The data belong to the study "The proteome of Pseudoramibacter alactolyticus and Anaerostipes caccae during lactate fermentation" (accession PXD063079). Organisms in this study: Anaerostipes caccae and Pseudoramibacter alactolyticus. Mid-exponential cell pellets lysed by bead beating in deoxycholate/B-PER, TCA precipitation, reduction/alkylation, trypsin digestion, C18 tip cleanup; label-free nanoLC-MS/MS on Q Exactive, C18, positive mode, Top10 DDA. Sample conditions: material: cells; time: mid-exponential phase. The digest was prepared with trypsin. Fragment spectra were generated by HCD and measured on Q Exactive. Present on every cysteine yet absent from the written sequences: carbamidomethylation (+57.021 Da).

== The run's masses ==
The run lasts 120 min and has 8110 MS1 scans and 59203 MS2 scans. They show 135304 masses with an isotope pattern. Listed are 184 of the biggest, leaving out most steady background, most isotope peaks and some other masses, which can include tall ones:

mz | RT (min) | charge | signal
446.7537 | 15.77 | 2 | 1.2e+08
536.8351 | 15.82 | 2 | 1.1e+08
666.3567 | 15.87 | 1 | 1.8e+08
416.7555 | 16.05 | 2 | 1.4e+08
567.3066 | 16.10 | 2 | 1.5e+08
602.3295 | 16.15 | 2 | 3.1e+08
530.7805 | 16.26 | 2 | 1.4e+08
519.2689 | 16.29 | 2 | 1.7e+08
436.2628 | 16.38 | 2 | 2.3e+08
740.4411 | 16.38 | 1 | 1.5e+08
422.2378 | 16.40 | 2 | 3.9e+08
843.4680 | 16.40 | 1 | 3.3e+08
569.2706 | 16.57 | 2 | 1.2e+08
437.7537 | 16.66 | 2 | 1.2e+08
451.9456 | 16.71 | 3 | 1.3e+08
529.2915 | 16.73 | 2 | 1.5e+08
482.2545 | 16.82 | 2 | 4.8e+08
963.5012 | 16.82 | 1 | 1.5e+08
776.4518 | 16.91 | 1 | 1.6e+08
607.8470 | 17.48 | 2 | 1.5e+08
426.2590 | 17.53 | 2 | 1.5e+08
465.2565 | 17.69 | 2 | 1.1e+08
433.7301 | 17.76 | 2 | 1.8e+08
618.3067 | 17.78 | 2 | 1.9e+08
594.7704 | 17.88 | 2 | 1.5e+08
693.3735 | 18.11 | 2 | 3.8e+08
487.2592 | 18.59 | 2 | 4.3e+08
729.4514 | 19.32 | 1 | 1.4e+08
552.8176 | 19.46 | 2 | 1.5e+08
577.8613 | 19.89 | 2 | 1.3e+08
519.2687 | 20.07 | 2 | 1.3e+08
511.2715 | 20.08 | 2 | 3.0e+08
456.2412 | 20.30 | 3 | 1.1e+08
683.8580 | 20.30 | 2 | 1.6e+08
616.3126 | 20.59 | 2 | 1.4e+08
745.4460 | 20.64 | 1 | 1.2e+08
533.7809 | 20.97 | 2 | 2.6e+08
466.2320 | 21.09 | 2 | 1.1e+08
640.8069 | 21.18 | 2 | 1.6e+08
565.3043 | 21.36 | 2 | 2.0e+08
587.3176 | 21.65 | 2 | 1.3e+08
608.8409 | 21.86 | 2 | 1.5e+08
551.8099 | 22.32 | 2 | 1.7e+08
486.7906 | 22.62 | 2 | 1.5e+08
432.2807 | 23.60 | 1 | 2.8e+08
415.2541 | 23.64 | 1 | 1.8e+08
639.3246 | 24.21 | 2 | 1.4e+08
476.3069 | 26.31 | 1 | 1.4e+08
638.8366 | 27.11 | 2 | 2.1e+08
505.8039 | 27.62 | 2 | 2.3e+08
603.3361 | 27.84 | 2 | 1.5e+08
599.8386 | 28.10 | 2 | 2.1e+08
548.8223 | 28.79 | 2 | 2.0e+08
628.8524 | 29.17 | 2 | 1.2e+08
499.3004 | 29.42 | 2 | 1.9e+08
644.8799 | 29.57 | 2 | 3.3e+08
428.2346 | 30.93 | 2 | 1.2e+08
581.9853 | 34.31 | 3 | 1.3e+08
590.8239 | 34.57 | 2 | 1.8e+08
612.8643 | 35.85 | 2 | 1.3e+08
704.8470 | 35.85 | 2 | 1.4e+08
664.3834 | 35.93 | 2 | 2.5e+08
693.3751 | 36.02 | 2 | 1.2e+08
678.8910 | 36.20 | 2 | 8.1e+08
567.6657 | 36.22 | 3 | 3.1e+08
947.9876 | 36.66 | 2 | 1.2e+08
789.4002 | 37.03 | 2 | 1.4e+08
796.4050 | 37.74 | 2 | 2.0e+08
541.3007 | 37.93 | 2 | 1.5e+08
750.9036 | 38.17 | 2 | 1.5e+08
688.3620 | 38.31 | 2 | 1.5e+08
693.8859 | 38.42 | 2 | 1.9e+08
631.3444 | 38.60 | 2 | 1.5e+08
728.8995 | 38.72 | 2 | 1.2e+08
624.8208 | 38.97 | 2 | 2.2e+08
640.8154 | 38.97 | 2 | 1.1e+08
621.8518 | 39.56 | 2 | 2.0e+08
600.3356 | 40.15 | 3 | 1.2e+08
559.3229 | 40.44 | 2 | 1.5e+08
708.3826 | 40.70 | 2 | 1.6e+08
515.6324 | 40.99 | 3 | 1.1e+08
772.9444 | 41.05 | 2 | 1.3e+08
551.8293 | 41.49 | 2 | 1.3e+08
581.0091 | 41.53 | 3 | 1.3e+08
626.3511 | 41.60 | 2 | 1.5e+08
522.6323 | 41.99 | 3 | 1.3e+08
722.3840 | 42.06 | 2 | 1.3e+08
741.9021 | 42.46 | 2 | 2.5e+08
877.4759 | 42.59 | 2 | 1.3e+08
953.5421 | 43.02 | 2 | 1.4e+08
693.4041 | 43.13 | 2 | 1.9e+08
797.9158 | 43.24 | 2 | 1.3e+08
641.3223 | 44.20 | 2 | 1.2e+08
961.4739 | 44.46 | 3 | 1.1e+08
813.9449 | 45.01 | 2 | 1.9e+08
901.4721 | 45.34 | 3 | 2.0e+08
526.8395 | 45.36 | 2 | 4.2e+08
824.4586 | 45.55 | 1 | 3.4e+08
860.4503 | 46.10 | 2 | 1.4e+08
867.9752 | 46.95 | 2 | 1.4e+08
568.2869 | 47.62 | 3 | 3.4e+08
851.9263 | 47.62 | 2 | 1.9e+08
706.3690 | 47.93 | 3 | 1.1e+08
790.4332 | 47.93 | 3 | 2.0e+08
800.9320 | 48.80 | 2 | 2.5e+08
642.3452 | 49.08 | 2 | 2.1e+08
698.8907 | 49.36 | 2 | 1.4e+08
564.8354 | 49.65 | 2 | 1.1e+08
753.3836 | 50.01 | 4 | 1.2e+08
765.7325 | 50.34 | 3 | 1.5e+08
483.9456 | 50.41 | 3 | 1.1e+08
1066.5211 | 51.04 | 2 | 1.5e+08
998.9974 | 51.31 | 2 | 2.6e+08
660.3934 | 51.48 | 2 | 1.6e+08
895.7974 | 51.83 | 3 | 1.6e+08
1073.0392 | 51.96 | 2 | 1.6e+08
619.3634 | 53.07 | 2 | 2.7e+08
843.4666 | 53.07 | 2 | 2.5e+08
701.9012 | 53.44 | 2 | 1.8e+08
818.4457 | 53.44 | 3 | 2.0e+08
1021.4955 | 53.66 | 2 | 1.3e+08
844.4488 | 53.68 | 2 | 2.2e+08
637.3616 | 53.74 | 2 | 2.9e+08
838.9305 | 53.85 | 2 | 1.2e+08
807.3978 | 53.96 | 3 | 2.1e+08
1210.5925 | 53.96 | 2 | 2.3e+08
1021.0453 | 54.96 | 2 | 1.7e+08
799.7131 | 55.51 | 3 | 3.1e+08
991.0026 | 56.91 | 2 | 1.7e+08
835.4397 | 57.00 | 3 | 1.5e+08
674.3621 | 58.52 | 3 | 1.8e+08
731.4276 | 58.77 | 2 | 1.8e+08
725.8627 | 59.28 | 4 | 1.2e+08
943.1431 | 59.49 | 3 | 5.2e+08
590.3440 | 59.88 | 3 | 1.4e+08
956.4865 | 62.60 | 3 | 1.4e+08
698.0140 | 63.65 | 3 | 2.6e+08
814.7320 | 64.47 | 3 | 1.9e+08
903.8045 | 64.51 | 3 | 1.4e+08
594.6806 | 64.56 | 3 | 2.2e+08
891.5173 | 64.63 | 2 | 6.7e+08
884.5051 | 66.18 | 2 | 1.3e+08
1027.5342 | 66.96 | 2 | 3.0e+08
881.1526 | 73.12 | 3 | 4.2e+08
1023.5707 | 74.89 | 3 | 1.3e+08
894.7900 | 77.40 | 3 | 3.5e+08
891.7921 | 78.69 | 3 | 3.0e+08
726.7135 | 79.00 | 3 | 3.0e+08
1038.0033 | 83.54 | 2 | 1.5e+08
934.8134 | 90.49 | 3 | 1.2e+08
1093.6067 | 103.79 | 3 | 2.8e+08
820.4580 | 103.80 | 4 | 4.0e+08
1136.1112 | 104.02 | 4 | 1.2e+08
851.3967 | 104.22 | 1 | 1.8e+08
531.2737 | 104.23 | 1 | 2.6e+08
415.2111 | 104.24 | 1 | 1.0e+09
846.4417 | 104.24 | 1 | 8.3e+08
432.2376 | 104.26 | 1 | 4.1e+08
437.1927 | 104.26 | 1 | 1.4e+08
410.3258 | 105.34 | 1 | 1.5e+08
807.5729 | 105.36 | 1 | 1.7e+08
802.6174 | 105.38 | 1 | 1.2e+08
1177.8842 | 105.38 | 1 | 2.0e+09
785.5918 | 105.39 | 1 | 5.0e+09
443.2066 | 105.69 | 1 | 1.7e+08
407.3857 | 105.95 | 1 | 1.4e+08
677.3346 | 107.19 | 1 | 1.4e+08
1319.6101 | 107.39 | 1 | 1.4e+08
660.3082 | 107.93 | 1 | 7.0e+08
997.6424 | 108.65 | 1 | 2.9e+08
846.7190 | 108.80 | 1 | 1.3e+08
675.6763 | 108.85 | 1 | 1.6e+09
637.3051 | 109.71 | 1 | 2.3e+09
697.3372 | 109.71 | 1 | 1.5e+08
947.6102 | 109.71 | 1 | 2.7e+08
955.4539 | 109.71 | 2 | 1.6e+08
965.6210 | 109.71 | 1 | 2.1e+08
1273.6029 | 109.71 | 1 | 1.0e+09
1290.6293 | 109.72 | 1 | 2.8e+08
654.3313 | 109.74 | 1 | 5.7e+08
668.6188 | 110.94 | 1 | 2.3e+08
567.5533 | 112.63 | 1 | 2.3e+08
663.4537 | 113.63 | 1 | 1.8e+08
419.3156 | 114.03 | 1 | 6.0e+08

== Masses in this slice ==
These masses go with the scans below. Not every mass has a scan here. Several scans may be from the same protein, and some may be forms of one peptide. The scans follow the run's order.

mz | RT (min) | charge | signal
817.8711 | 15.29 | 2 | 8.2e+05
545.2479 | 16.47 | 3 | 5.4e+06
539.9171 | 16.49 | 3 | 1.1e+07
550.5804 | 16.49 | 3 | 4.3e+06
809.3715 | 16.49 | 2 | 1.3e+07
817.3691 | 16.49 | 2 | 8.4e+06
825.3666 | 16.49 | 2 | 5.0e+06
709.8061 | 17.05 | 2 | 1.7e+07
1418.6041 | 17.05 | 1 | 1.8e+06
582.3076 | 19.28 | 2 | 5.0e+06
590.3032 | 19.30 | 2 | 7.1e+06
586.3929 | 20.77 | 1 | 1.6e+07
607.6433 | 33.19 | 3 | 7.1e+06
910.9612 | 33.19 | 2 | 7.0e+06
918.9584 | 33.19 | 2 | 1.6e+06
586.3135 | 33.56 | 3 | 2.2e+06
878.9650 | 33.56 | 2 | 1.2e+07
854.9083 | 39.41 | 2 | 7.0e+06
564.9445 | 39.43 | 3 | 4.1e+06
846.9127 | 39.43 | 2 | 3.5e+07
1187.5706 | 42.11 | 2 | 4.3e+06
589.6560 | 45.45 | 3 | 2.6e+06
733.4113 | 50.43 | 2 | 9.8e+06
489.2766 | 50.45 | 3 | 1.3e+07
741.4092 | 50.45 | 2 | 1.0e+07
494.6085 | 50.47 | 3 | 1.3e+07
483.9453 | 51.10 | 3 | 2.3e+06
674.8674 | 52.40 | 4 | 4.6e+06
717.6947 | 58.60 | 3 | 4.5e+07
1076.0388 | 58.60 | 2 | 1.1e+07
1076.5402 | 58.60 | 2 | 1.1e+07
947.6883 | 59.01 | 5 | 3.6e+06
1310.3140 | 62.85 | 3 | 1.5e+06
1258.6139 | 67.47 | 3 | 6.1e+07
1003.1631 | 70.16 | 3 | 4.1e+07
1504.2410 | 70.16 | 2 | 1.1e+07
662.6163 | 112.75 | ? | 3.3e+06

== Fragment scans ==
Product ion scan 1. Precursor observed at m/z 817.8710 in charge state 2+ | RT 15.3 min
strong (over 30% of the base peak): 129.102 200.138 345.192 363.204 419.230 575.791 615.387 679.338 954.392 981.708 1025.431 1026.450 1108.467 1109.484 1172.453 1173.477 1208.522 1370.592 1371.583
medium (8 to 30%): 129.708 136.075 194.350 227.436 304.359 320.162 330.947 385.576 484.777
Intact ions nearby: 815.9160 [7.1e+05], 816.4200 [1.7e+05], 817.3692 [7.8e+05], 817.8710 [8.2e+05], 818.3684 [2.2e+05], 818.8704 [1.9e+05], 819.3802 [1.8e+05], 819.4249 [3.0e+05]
Possible identities: {"AKYVM(ox)ACDAGTTSSR selected as M+1": "near certain"}
Peaks accounted for:
136.075  imm Y
200.138  b2
345.192  b3-H2O
363.204  b3
679.338  y7
954.392  y9
1025.431  y10
1026.450  b9
1108.467  y11-CH4SO
1172.453  y11
1370.592  y13-CH4SO

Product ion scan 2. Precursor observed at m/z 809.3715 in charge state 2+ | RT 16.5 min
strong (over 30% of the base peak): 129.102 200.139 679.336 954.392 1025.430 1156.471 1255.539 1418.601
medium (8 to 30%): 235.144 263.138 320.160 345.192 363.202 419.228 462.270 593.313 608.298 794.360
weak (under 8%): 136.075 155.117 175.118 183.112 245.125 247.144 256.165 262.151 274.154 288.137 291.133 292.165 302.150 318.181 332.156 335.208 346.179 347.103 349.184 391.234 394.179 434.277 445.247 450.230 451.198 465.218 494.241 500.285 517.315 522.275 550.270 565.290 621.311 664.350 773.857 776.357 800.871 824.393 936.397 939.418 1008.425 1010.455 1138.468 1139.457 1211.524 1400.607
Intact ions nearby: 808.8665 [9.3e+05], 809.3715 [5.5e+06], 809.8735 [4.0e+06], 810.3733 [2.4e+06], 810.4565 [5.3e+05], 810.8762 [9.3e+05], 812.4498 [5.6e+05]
Possible identities: {"AKYVMACDAGTTSSR": "near certain"}
Peaks accounted for:
136.075  imm Y
175.118  y1
183.112  b2-NH3
200.139  b2
235.144  int(YV-CO)
245.125  y2-NH3
262.151  y2
263.138  int(YV)
292.165  int(KY)
332.156  y3-NH3
335.208  a3
345.192  b3-H2O
346.179  b3-NH3
347.103  int(ACD)
349.184  y3
363.202  b3
391.234  int(KYV)
394.179  int(YVM)
434.277  a4
445.247  b4-NH3
450.230  y4
462.270  b4
465.218  int(YVMA)
522.275  int(KYVM)
593.313  b5
608.298  y6
664.350  b6
679.336  y7
773.857  y14 2+
776.357  y8-H2O
794.360  y8
954.392  y9
1025.430  y10
1138.468  y11-H2O
1156.471  y11
1255.539  y12
1418.601  y13

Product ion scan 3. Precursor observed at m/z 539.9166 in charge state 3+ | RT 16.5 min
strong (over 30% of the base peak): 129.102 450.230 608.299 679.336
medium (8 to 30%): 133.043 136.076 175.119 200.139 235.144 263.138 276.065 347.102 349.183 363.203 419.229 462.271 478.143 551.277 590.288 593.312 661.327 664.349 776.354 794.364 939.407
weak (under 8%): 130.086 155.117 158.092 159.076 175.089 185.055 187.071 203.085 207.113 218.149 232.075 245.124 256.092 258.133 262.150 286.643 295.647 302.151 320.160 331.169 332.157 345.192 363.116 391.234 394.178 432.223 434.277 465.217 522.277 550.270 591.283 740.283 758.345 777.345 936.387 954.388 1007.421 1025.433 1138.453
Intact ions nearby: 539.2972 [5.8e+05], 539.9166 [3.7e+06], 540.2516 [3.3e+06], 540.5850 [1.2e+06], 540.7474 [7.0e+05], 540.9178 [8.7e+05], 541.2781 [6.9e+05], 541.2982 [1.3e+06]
The same neutral mass as scan 2, in a different charge state and at about the same time. The peaks in common include that scan's y2, y3, y4, y6, y7, y8, y9 and y10.
Possible identities: {"AKYVMACDAGTTSSR": "near certain"}
Peaks accounted for:
133.043  imm C(cam)
136.076  imm Y
158.092  y1-NH3
159.076  int(GT)
175.089  int(MA-CO)
175.119  y1
187.071  int(DA)
200.139  b2
203.085  int(MA)
232.075  int(AC)
235.144  int(YV-CO)
245.124  y2-NH3
262.150  y2
263.138  int(YV)
276.065  int(CD)
295.647  y6-H2O 2+
302.151  int(VMA)
331.169  y3-H2O
332.157  y3-NH3
345.192  b3-H2O
347.102  int(ACD)
349.183  y3
363.116  int(MAC)
363.203  b3
391.234  int(KYV)
394.178  int(YVM)
432.223  y4-H2O
434.277  a4
450.230  y4
462.271  b4
465.217  int(YVMA)
478.143  int(MACD)
522.277  int(KYVM)
551.277  y5
590.288  y6-H2O
593.312  b5
608.299  y6
661.327  y7-H2O
664.349  b6
679.336  y7
776.354  y8-H2O
777.345  y8-NH3
794.364  y8
936.387  y9-H2O
939.407  b8
954.388  y9
1007.421  y10-H2O
1025.433  y10
1138.453  y11-H2O

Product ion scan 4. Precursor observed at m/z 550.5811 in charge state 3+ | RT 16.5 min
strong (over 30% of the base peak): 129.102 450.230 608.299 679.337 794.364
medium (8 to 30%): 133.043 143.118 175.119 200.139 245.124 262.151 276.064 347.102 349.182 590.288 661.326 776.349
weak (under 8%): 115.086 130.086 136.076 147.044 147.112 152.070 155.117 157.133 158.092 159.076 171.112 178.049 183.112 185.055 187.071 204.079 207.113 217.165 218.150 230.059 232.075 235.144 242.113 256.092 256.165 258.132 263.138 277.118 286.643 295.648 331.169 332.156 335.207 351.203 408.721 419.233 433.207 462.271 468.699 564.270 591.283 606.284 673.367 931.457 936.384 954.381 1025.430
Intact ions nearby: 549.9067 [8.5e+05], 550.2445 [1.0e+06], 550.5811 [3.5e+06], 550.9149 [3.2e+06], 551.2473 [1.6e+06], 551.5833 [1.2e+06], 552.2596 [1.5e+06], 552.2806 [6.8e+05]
Compared with scan 2, this peptide measures about 31.99 Da heavier. Shared peaks include that scan's y1, y2, y3, y4, y6, y7, y8 and y10.
Possible identities: {"AKYVM(diox)ACDAGTTSSR": "very likely"}
Peaks accounted for:
133.043  imm C(cam)
136.076  imm Y
158.092  y1-NH3
159.076  int(GT)
175.119  y1
183.112  b2-NH3
187.071  int(DA)
200.139  b2
204.079  int(AC-CO)
232.075  int(AC)
235.144  int(YV-CO)
245.124  y2-NH3
262.151  y2
263.138  int(YV)
276.064  int(CD)
295.648  y6-H2O 2+
331.169  y3-H2O
332.156  y3-NH3
335.207  a3
347.102  int(ACD)
349.182  y3
433.207  y4-NH3
450.230  y4
462.271  b4
468.699  y9-H2O 2+
590.288  y6-H2O
608.299  y6
661.326  y7-H2O
679.337  y7
776.349  y8-H2O
794.364  y8
936.384  y9-H2O
1025.430  y10

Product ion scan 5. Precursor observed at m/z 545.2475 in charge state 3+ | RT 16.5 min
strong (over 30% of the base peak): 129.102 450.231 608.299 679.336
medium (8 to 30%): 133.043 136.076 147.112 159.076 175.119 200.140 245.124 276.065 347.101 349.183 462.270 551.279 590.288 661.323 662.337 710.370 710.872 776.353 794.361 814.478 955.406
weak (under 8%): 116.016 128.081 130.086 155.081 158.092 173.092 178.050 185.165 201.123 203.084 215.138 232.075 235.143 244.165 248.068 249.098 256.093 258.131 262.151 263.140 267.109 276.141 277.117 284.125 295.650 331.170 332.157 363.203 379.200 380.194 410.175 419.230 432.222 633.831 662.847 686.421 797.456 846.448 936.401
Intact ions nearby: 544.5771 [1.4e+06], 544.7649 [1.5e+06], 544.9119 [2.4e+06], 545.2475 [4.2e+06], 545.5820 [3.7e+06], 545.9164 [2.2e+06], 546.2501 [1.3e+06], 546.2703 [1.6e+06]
Against scan 2, this peptide measures about 15.99 Da heavier. The peaks in common include scan 2's b4, y1, y2, y3, y4, y6, y7 and y8.
Possible identities: {"AKYVM(ox)ACDAGTTSSR": "near certain"}
Peaks accounted for:
133.043  imm C(cam)
136.076  imm Y
158.092  y1-NH3
159.076  int(GT)
175.119  y1
200.140  b2
232.075  int(AC)
235.143  int(YV-CO)
245.124  y2-NH3
248.068  int(CD-CO)
262.151  y2
263.140  int(YV)
276.065  int(CD)
276.141  y5 2+
295.650  y6-H2O 2+
331.170  y3-H2O
332.157  y3-NH3
347.101  int(ACD)
349.183  y3
363.203  b3
410.175  int(YVM(ox))
432.222  y4-H2O
450.231  y4
462.270  b4
551.279  y5
590.288  y6-H2O
608.299  y6
661.323  y7-H2O
662.337  b6-H2O
679.336  y7
776.353  y8-H2O
794.361  y8
955.406  b8

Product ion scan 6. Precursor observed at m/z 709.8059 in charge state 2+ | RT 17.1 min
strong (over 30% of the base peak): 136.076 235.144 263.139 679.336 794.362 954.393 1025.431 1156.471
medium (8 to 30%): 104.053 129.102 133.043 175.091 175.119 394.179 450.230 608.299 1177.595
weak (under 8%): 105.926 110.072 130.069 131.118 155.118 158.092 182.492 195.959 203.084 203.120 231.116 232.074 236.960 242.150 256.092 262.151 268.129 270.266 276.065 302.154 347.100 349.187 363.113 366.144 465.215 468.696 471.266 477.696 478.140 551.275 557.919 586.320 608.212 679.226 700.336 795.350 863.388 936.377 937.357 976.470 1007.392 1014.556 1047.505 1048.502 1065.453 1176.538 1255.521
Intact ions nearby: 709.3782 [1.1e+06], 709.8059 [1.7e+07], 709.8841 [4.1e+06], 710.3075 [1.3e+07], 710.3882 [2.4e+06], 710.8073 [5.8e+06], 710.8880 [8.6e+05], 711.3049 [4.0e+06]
Relative to scan 3, this peptide measures about 199.13 Da lighter. Shared peaks include that scan's y2, y4, y5, y6, y7, y8, y9 and y10. Shifted by that mass: that scan's b4 to 263.139 (b2 here), b5 to 394.179 (b3 here), b6 to 465.215 (b4 here).
Possible identities: {"YVMACDAGTTSSR": "near certain"}
Peaks accounted for:
104.053  imm M
133.043  imm C(cam)
136.076  imm Y
158.092  y1-NH3
175.091  int(MA-CO)
175.119  y1
203.084  int(MA)
203.120  int(VM-CO)
231.116  int(VM)
232.074  int(AC)
235.144  a2
262.151  y2
263.139  b2
276.065  int(CD)
302.154  int(VMA)
347.100  int(ACD)
363.113  int(MAC)
394.179  b3
450.230  y4
465.215  b4
468.696  y9-H2O 2+
477.696  y9 2+
478.140  int(MACD)
551.275  y5
608.299  y6
679.336  y7
794.362  y8
936.377  y9-H2O
954.393  y9
1025.431  y10
1156.471  y11

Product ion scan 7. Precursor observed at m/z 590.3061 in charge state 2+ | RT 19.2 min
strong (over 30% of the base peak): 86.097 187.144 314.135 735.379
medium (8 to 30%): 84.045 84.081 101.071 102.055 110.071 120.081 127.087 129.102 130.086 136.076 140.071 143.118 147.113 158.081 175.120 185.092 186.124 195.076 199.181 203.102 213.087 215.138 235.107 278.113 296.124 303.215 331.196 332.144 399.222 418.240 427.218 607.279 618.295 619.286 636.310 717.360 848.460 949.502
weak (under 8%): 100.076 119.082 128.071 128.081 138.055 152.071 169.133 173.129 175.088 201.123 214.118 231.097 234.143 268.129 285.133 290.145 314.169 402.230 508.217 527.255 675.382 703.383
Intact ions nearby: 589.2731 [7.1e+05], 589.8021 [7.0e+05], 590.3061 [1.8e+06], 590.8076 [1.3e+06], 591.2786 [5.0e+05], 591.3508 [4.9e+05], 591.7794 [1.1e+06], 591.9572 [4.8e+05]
Possible identities: {"ETTIVW(diox)DRK": "very likely"}
Peaks accounted for:
84.045  imm E-H2O
84.081  imm K-NH3
86.097  imm L/I
102.055  a1
129.102  y1-H2O
130.086  y1-NH3
147.113  y1
187.144  int(TI-CO)
203.102  a2
213.087  b2-H2O
215.138  int(TI)
231.097  b2
303.215  y2
314.135  b3-H2O
332.144  b3
418.240  y3
427.218  b4-H2O
618.295  y4-H2O
619.286  y4-NH3
636.310  y4
717.360  y5-H2O
735.379  y5
848.460  y6
949.502  y7

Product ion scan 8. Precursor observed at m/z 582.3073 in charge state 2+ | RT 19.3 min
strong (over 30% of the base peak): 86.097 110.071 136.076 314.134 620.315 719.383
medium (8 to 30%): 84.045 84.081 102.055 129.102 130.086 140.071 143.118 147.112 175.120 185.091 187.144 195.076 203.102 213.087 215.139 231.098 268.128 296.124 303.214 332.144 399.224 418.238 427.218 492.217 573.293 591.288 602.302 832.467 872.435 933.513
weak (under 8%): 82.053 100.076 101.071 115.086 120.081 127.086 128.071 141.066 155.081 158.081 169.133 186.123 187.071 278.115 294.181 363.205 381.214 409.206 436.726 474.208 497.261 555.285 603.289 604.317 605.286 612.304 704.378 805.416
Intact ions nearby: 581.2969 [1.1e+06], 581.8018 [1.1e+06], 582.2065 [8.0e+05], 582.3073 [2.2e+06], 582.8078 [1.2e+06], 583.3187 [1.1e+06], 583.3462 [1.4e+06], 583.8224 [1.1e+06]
Relative to scan 7, this peptide measures about 16.00 Da lighter. The peaks in common include that scan's b2, b3, y1, y2 and y3. Shifted by that mass: scan 7's y4 to 620.315, y5 to 719.383, y6 to 832.467, y7 to 933.513.
Possible identities: {"ETTIVW(ox)DRK": "likely"}
Peaks accounted for:
84.045  imm E-H2O
84.081  imm K-NH3
86.097  imm L/I
102.055  a1
129.102  y1-H2O
130.086  y1-NH3
147.112  y1
187.144  int(TI-CO)
203.102  a2
213.087  b2-H2O
215.139  int(TI)
231.098  b2
303.214  y2
314.134  b3-H2O
332.144  b3
418.238  y3
427.218  b4-H2O
474.208  int(W(ox)DR)
602.302  y4-H2O
603.289  y4-NH3
620.315  y4
719.383  y5
832.467  y6
933.513  y7

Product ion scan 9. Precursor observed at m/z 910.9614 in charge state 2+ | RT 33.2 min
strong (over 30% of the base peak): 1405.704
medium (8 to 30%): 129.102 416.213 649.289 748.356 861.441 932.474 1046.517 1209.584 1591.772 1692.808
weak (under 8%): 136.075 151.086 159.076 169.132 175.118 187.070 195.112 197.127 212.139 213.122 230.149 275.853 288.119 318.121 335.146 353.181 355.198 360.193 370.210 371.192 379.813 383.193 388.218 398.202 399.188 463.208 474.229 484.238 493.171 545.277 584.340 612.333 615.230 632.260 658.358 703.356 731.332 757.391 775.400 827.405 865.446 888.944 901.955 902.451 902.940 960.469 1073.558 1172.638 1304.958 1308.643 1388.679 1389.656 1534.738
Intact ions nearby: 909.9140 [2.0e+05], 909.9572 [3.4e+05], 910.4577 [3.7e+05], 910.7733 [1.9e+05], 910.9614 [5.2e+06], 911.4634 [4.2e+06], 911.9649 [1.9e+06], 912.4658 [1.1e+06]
Possible identities: {"KTGEPVYNAIVWQCR": "near certain"}
Peaks accounted for:
136.075  imm Y
159.076  int(TG)
169.132  int(PV-CO)
175.118  y1
187.070  int(GE)
197.127  int(PV)
212.139  b2-H2O
213.122  b2-NH3
230.149  b2
288.119  int(TGE)
318.121  y2-NH3
335.146  y2
360.193  int(PVY)
383.193  int(GEPV)
388.218  a4
398.202  b4-H2O
399.188  b4-NH3
416.213  b4
463.208  y3
584.340  a6
612.333  b6
632.260  y4-NH3
649.289  y4
658.358  int(PVYNAI)
703.356  y11 2+
731.332  y5-NH3
748.356  y5
757.391  b7-H2O
775.400  b7
861.441  y6
901.955  parent-H2O 2+
902.451  parent-NH3 2+
932.474  y7
960.469  b9
1046.517  y8
1073.558  b10
1172.638  b11
1209.584  y9
1308.643  y10
1388.679  y11-NH3
1405.704  y11
1534.738  y12
1591.772  y13
1692.808  y14

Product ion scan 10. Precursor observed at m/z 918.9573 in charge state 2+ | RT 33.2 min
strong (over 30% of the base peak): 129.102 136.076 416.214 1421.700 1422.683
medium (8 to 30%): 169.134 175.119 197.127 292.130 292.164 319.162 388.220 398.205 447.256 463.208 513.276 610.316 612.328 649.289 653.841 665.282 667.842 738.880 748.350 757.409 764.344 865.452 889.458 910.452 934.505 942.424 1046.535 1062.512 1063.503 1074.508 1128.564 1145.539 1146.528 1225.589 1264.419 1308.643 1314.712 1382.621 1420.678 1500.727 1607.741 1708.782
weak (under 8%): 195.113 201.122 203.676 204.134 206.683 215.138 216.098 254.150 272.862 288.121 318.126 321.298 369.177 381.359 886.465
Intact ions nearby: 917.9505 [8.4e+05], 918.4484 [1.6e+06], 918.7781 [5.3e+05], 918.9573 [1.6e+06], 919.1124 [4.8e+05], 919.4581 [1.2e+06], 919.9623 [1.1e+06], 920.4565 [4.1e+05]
Against scan 9, this peptide measures about 15.99 Da heavier. Shared peaks include scan 9's b4, b6, y1 and y3. Shifted by that mass: scan 9's y4 to 665.282, y5 to 764.344, y8 to 1062.512, y9 to 1225.589, y11 to 1421.700.
Possible identities: {"KTGEPVYNAIVW(ox)QCR": "likely"}
Peaks accounted for:
136.076  imm Y
169.134  int(PV-CO)
175.119  y1
197.127  int(PV)
288.121  int(TGE)
318.126  y2-NH3
388.220  a4
398.205  b4-H2O
416.214  b4
463.208  y3
513.276  b5
612.328  b6
665.282  y4
764.344  y5
889.458  b8
910.452  parent-NH3 2+
1062.512  y8
1225.589  y9
1421.700  y11
1607.741  y13
1708.782  y14

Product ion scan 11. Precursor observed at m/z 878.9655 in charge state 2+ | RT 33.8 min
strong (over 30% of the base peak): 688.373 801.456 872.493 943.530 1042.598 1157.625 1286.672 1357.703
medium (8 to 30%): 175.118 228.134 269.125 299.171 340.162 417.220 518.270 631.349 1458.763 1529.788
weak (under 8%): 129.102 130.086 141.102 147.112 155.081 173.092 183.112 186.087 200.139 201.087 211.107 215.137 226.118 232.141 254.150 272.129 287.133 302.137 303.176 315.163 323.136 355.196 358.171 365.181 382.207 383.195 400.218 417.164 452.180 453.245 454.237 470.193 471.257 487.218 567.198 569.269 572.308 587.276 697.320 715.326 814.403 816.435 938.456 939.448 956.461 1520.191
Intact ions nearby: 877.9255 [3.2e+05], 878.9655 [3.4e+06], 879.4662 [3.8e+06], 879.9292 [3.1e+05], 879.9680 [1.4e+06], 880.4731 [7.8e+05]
Possible identities: {"INATAEDVAAIGITNQR": "near certain"}
Peaks accounted for:
155.081  int(AT-H2O)
173.092  int(AT)
175.118  y1
186.087  int(NA)
200.139  a2
201.087  int(AE)
211.107  b2-NH3
215.137  int(IT)
228.134  b2
269.125  int(NAT-H2O)
287.133  int(NAT)
299.171  b3
303.176  y2
358.171  int(NATA)
382.207  b4-H2O
383.195  b4-NH3
400.218  b4
417.164  int(TAED)
417.220  y3
453.245  b5-H2O
471.257  b5
518.270  y4
631.349  y5
688.373  y6
697.320  b7-H2O
715.326  b7
801.456  y7
872.493  y8
938.456  b10-H2O
939.448  b10-NH3
943.530  y9
956.461  b10
1042.598  y10
1157.625  y11
1286.672  y12
1357.703  y13
1458.763  y14
1529.788  y15

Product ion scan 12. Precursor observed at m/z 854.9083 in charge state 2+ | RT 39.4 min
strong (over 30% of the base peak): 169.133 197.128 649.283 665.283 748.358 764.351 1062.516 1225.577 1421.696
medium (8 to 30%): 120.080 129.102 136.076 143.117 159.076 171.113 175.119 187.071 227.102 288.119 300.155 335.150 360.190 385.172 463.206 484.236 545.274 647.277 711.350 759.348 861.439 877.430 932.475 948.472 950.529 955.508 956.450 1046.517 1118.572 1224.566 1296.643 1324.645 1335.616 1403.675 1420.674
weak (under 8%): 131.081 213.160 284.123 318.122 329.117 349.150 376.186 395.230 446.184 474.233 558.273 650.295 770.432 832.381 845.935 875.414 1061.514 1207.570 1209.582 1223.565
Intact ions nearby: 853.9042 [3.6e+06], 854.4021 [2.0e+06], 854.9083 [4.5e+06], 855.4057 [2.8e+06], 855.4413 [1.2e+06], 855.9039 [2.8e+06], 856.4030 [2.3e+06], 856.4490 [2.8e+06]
Relative to scan 9, the neutral mass is about 112.11 Da lighter. Recurring here: that scan's y1, y2 and y3.
Possible identities: {"TGEPVYNAIVW(ox)QCR": "likely"}
Peaks accounted for:
131.081  a2
136.076  imm Y
159.076  b2
169.133  int(PV-CO)
175.119  y1
187.071  int(GE)
197.128  int(PV)
213.160  int(IV)
227.102  int(EP)
284.123  int(GEP)
288.119  b3
318.122  y2-NH3
335.150  y2
349.150  int(YNA)
360.190  int(PVY)
385.172  b4
446.184  y3-NH3
463.206  y3
474.233  int(PVYN)
484.236  b5
545.274  int(PVYNA)
665.283  y4
711.350  y11 2+
764.351  y5
832.381  b8
877.430  y6
948.472  y7
1062.516  y8
1225.577  y9
1324.645  y10
1421.696  y11

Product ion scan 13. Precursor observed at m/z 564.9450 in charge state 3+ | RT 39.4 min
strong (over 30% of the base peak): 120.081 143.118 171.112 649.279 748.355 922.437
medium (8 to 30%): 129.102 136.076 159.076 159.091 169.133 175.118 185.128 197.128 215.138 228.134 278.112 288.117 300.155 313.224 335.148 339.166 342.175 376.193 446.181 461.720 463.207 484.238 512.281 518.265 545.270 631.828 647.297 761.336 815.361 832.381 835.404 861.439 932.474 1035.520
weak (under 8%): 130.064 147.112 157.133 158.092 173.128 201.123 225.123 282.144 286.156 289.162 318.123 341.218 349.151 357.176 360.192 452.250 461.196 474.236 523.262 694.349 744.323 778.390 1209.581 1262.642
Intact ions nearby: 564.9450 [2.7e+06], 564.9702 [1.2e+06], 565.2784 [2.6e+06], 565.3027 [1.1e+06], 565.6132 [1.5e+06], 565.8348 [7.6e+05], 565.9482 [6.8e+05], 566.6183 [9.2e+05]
Against scan 9, the neutral mass is about 128.10 Da lighter. The peaks in common include scan 9's y1, y2, y3, y4, y5, y6, y7 and y9. Shifted by that mass: that scan's b4 to 288.117 (b3 here), b6 to 484.238 (b5 here), b7 to 647.297 (b6 here), b9 to 832.381 (b8 here).
Possible identities: {"TGEPVYNAIVWQCR": "near certain"}
Peaks accounted for:
136.076  imm Y
158.092  y1-NH3
159.076  b2
159.091  imm W
175.118  y1
288.117  b3
318.123  y2-NH3
335.148  y2
349.151  int(YNA)
360.192  int(PVY)
446.181  y3-NH3
463.207  y3
474.236  int(PVYN)
484.238  b5
545.270  int(PVYNA)
647.297  b6
649.279  y4
744.323  b7-NH3
748.355  y5
761.336  b7
815.361  b8-NH3
832.381  b8
861.439  y6
932.474  y7
1209.581  y9

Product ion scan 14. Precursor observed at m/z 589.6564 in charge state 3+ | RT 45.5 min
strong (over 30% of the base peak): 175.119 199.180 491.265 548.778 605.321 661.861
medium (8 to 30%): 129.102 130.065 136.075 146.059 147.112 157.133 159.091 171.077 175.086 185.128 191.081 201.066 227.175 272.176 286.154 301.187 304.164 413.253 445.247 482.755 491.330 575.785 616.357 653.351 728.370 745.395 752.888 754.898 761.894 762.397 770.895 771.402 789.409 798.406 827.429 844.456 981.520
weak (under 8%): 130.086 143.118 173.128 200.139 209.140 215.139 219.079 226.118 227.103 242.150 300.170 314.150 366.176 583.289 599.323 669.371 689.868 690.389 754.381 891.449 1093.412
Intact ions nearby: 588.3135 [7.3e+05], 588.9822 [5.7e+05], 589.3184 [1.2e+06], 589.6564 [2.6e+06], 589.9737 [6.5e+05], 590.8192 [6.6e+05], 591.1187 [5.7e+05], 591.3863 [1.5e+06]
Possible identities: {"LLW(diox)ILDHVEGVRER": "very likely"}
Peaks accounted for:
159.091  imm W
175.119  y1
199.180  a2
227.175  b2
286.154  y2-H2O
300.170  y5-NH3 2+
304.164  y2
366.176  int(LDH)
445.247  b3
482.755  y8-NH3 2+
491.265  y8 2+
548.778  y9 2+
599.323  y5-NH3
605.321  y10 2+
616.357  y5
653.351  y11-NH3 2+
661.861  y11 2+
728.370  y6-NH3
745.395  y6
761.894  y12-H2O 2+
770.895  y12 2+
771.402  y12 2+ isotope
827.429  y13 2+
844.456  y7
981.520  y8

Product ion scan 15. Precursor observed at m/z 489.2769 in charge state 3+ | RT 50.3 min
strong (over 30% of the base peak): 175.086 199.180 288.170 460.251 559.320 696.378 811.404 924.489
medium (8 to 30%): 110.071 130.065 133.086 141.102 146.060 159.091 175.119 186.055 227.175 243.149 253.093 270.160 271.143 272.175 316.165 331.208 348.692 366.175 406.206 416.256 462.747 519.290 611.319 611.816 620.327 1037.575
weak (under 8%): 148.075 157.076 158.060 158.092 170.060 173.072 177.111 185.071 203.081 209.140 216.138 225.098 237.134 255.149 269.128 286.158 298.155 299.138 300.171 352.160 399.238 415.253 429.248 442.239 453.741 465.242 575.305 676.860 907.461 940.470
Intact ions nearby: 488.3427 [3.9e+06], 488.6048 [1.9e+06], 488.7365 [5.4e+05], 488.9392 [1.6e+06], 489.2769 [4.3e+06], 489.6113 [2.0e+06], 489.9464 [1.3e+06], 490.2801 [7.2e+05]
Against scan 14, this peptide measures about 301.14 Da lighter. Shared peaks include scan 14's b2 and y1. Moved by the same mass, divided by the ion's charge: that scan's y12 2+ to 620.327 (y10 2+ here).
Possible identities: {"LLW(ox)ILDHVEGVR": "very likely"}
Peaks accounted for:
110.071  imm H
158.092  y1-NH3
159.091  imm W
175.119  y1
199.180  a2
209.140  int(HV-CO)
225.098  int(DH-CO)
227.175  b2
237.134  int(HV)
253.093  int(DH)
288.170  int(LW(ox)-CO)
316.165  int(LW(ox))
331.208  y3
348.692  y6 2+
352.160  int(DHV)
366.175  int(LDH)
406.206  y7 2+
429.248  b3
442.239  y4-H2O
453.741  y8-H2O 2+
460.251  y4
462.747  y8 2+
465.242  int(LDHV)
519.290  y9 2+
559.320  y5
611.319  y10-H2O 2+
611.816  y10-NH3 2+
620.327  y10 2+
696.378  y6
811.404  y7
907.461  y8-NH3
924.489  y8
1037.575  y9

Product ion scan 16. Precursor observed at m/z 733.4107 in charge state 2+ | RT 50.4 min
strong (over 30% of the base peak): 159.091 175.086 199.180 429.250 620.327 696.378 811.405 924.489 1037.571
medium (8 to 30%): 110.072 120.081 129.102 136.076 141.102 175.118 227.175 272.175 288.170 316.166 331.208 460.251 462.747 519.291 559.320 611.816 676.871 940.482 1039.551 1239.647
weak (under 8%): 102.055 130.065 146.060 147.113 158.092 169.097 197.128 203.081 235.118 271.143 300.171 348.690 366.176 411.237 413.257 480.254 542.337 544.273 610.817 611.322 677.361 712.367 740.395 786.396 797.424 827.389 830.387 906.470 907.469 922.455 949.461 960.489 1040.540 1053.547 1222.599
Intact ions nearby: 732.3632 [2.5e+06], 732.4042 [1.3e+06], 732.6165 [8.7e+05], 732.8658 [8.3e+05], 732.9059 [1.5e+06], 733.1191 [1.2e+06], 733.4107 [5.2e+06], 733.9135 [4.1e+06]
The same neutral mass as scan 15, at another charge and at about the same time. Shared peaks include that scan's y6, y6 2+, y7, y8, y8 2+, y9, y9 2+ and y10 2+.
Possible identities: {"LLW(ox)ILDHVEGVR": "very likely"}
Peaks accounted for:
102.055  imm E
110.072  imm H
158.092  y1-NH3
159.091  imm W
175.118  y1
199.180  a2
227.175  b2
288.170  int(LW(ox)-CO)
316.166  int(LW(ox))
331.208  y3
348.690  y6 2+
366.176  int(LDH)
411.237  b3-H2O
429.250  b3
460.251  y4
462.747  y8 2+
519.291  y9 2+
542.337  b4
544.273  int(W(ox)ILD)
559.320  y5
611.322  y10-H2O 2+
611.816  y10-NH3 2+
620.327  y10 2+
676.871  y11 2+
696.378  y6
811.405  y7
906.470  y8-H2O
907.469  y8-NH3
924.489  y8
1037.571  y9
1239.647  y10

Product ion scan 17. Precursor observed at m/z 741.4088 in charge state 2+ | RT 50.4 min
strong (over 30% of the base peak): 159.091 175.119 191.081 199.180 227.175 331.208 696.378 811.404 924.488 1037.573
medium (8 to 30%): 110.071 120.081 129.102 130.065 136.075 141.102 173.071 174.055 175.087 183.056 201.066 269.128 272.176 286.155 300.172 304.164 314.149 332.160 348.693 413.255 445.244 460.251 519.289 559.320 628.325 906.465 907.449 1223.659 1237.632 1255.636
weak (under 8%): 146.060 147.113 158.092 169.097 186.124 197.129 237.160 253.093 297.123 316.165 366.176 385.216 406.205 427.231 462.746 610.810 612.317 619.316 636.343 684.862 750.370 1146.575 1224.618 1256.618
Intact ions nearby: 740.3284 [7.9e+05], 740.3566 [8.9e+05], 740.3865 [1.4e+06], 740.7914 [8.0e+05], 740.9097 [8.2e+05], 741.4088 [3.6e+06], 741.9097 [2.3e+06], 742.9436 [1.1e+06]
Compared with scan 14, the neutral mass is about 285.14 Da lighter. The peaks in common include that scan's b2, b3 and y1. Shifted by that mass, divided by the ion's charge: that scan's y5 to 331.208 (y3 here), y6 to 460.251 (y4 here), y7 to 559.320 (y5 here), y8 to 696.378 (y6 here), y8 2+ to 348.693 (y6 2+ here).
Possible identities: {"LLW(diox)ILDHVEGVR": "very likely"}
Peaks accounted for:
110.071  imm H
158.092  y1-NH3
159.091  imm W
175.119  y1
199.180  a2
227.175  b2
253.093  int(DH)
304.164  int(LW(diox)-CO)
331.208  y3
332.160  int(LW(diox))
348.693  y6 2+
366.176  int(LDH)
406.205  y7 2+
427.231  b3-H2O
445.244  b3
460.251  y4
462.746  y8 2+
519.289  y9 2+
559.320  y5
619.316  y10-H2O 2+
628.325  y10 2+
684.862  y11 2+
696.378  y6
811.404  y7
924.488  y8
1037.573  y9
1237.632  y10-H2O
1255.636  y10

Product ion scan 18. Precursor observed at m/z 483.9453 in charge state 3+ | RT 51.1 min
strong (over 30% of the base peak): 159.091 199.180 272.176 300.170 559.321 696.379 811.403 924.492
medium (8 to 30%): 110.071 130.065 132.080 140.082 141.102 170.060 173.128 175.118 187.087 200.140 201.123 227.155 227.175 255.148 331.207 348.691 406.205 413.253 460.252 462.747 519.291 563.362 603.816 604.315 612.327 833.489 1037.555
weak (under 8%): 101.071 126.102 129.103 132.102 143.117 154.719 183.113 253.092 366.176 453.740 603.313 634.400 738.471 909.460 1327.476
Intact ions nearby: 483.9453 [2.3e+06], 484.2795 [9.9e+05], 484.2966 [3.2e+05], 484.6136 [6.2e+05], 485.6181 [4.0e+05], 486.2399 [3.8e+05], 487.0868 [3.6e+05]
Relative to scan 16, this peptide measures about 15.99 Da lighter. Shared peaks include that scan's y5, y6, y6 2+, y7, y8, y8 2+, y9 and y9 2+. Moved by the same mass, divided by the ion's charge: scan 16's b3 to 413.253, y10 2+ to 612.327.
Possible identities: {"LLWILDHVEGVR": "near certain"}
Peaks accounted for:
110.071  imm H
159.091  imm W
175.118  y1
199.180  a2
227.175  b2
253.092  int(DH)
272.176  int(LW-CO)
300.170  int(LW)
331.207  y3
348.691  y6 2+
366.176  int(LDH)
406.205  y7 2+
413.253  b3
453.740  y8-H2O 2+
460.252  y4
462.747  y8 2+
519.291  y9 2+
559.321  y5
603.313  y10-H2O 2+
603.816  y10-NH3 2+
604.315  y10-NH3 2+ isotope
612.327  y10 2+
696.379  y6
811.403  y7
924.492  y8
1037.555  y9

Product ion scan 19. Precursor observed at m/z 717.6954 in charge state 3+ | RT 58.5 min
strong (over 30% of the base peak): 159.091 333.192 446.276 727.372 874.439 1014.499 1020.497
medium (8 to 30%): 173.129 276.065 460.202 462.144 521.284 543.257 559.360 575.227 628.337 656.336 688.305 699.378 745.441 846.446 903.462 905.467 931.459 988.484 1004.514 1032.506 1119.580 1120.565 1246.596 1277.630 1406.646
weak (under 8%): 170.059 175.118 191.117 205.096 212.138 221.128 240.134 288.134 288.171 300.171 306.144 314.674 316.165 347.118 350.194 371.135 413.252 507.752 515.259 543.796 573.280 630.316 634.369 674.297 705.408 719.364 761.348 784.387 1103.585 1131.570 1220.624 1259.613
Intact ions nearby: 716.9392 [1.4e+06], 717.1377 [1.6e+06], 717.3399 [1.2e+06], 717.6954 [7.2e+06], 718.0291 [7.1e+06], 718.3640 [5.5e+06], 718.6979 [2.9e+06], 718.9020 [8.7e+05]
Possible identities: {"AERGELAFGTVDCWLLWK": "near certain"}
Peaks accounted for:
159.091  imm W
205.096  int(FG)
276.065  int(DC)
288.134  int(FGT-H2O)
300.171  int(WL)
306.144  int(FGT)
316.165  y2-NH3
333.192  y2
347.118  int(CW)
413.252  int(WLL)
446.276  y3
460.202  int(CWL)
462.144  int(DCW)
507.752  b10-H2O 2+
515.259  a5
543.257  b5
559.360  y4
575.227  int(DCWL)
628.337  a6
630.316  y10-H2O 2+
656.336  b6
699.378  a7
727.372  b7
745.441  y5
846.446  a8
874.439  b8
903.462  a9
905.467  y6
931.459  b9
1004.514  a10
1014.499  b10-H2O
1020.497  y7
1032.506  b10
1103.585  a11
1119.580  y8
1131.570  b11
1220.624  y9
1246.596  b12
1259.613  y10-H2O
1277.630  y10
1406.646  b13

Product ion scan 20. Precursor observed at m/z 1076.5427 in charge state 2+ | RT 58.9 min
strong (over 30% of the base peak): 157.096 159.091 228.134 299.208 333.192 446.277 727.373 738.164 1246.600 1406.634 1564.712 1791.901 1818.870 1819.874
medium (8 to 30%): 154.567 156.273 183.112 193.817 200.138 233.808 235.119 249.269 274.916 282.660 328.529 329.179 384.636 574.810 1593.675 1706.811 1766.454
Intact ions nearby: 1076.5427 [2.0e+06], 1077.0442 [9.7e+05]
Possible identities: {"AERGELAFGTVDCWLLWK selected as M+1": "very likely"}
Peaks accounted for:
159.091  imm W
333.192  y2
446.277  y3
727.373  b7
1246.600  b12
1406.634  b13
1818.870  b16
1819.874  b16 isotope

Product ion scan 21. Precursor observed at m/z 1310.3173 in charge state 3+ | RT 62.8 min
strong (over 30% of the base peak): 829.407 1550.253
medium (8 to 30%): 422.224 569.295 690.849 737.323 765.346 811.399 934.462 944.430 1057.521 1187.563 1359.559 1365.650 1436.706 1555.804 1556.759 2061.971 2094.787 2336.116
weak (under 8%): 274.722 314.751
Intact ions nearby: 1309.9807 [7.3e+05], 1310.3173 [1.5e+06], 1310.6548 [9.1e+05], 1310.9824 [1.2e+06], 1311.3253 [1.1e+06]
Possible identities: {"RTASYADRFQAIPGFADYVQDNTGLILDPYFSSTK selected as M+1": "very likely"}
Peaks accounted for:
422.224  y4
569.295  y5
690.849  b12 2+
765.346  b7
811.399  y7-H2O
829.407  y7
934.462  b17 2+
944.430  y8
1057.521  y9
1550.253  b28 2+
1555.804  y14

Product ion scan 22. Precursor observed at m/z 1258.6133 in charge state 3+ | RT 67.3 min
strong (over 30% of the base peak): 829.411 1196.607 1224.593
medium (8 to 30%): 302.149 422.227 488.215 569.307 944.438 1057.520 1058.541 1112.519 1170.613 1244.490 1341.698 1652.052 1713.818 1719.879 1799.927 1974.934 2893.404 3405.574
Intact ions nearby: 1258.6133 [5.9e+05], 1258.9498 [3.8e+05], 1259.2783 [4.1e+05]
Possible identities: {"TASYADRFQAIPGFADYVQDNTGLILDPYFSSTK selected as M+2": "toss-up"}
Peaks accounted for:
302.149  int(PGF)
422.227  y4
488.215  int(PGFAD)
829.411  y7
944.438  y8
1057.520  y9
1170.613  y10
1196.607  a11
1224.593  b11

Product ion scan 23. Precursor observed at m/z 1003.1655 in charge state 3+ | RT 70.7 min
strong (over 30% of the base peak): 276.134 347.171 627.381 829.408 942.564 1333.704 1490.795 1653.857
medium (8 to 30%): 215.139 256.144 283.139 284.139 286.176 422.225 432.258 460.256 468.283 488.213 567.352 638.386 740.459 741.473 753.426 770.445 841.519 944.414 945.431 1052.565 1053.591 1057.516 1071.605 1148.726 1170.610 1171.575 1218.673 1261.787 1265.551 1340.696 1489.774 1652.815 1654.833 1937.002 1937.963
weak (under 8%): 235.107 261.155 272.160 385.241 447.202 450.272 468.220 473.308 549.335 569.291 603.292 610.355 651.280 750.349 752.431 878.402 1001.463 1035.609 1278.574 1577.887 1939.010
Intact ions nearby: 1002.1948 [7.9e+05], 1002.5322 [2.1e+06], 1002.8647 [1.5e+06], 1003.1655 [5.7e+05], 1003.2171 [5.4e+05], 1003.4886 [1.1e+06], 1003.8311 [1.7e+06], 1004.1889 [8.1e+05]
Possible identities: {"FQAIPGFADYVQDNTGLILDPYFSSTK": "very likely"}
Peaks accounted for:
272.160  int(TGL)
276.134  b2
347.171  b3
385.241  int(TGLI)
422.225  y4
432.258  a4
460.256  b4
488.213  int(PGFAD)
569.291  y5
651.280  int(PGFADY)
829.408  y7
1057.516  y9
1170.610  y10
1340.696  y12
1652.815  y15-H2O

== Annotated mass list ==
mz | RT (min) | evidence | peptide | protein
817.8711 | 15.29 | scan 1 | AKYVM(ox)ACDAGTTSSR selected as M+1 | glpK
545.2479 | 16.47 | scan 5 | AKYVM(ox)ACDAGTTSSR | glpK
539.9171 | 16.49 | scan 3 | AKYVMACDAGTTSSR | glpK
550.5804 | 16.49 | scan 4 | AKYVM(diox)ACDAGTTSSR | glpK
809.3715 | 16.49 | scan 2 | AKYVMACDAGTTSSR | glpK
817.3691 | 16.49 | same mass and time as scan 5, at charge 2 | AKYVM(ox)ACDAGTTSSR | glpK
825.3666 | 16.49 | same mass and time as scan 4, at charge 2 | AKYVM(diox)ACDAGTTSSR | glpK
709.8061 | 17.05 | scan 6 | YVMACDAGTTSSR | glpK
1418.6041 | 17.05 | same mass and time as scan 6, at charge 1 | YVMACDAGTTSSR | glpK
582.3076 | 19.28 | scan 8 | ETTIVW(ox)DRK (uncertain) | glpK, if the peptide is right
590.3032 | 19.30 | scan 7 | ETTIVW(diox)DRK | glpK
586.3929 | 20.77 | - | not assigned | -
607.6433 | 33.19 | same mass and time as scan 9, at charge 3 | KTGEPVYNAIVWQCR | glpK
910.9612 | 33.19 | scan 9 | KTGEPVYNAIVWQCR | glpK
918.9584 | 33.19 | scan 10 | KTGEPVYNAIVW(ox)QCR (uncertain) | glpK, if the peptide is right
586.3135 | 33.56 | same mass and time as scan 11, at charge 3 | INATAEDVAAIGITNQR | glpK
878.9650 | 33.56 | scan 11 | INATAEDVAAIGITNQR | glpK
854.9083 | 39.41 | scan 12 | TGEPVYNAIVW(ox)QCR (uncertain) | glpK, if the peptide is right
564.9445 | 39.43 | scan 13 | TGEPVYNAIVWQCR | glpK
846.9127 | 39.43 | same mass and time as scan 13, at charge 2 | TGEPVYNAIVWQCR | glpK
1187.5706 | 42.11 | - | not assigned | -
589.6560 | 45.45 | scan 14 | LLW(diox)ILDHVEGVRER | glpK
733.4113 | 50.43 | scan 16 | LLW(ox)ILDHVEGVR | glpK
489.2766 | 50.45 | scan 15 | LLW(ox)ILDHVEGVR | glpK
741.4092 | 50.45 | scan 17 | LLW(diox)ILDHVEGVR | glpK
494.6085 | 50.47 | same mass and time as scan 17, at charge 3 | LLW(diox)ILDHVEGVR | glpK
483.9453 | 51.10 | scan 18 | LLWILDHVEGVR | glpK
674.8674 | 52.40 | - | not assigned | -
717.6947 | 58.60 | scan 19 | AERGELAFGTVDCWLLWK | glpK
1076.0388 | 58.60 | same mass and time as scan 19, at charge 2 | AERGELAFGTVDCWLLWK | glpK
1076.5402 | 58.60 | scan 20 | AERGELAFGTVDCWLLWK selected as M+1 | glpK
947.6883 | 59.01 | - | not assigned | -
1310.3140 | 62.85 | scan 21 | RTASYADRFQAIPGFADYVQDNTGLILDPYFSSTK selected as M+1 | glpK
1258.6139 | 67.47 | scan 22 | TASYADRFQAIPGFADYVQDNTGLILDPYFSSTK selected as M+2 (uncertain) | glpK, if the peptide is right
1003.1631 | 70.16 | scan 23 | FQAIPGFADYVQDNTGLILDPYFSSTK | glpK
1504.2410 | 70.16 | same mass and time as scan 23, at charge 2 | FQAIPGFADYVQDNTGLILDPYFSSTK | glpK
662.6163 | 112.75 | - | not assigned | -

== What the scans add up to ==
- Scans 1, 2, 3, 4, 5, 6, 7, 9, 11, 13, 14, 15, 16, 17, 18, 19, 20, 21 and 23: 11 peptides of Glycerol kinase (glpK, E6MJW5). These scans cover residues 2-16 and 66-172 of its 502 residues. Scans 8, 10, 12 and 22 may belong here too.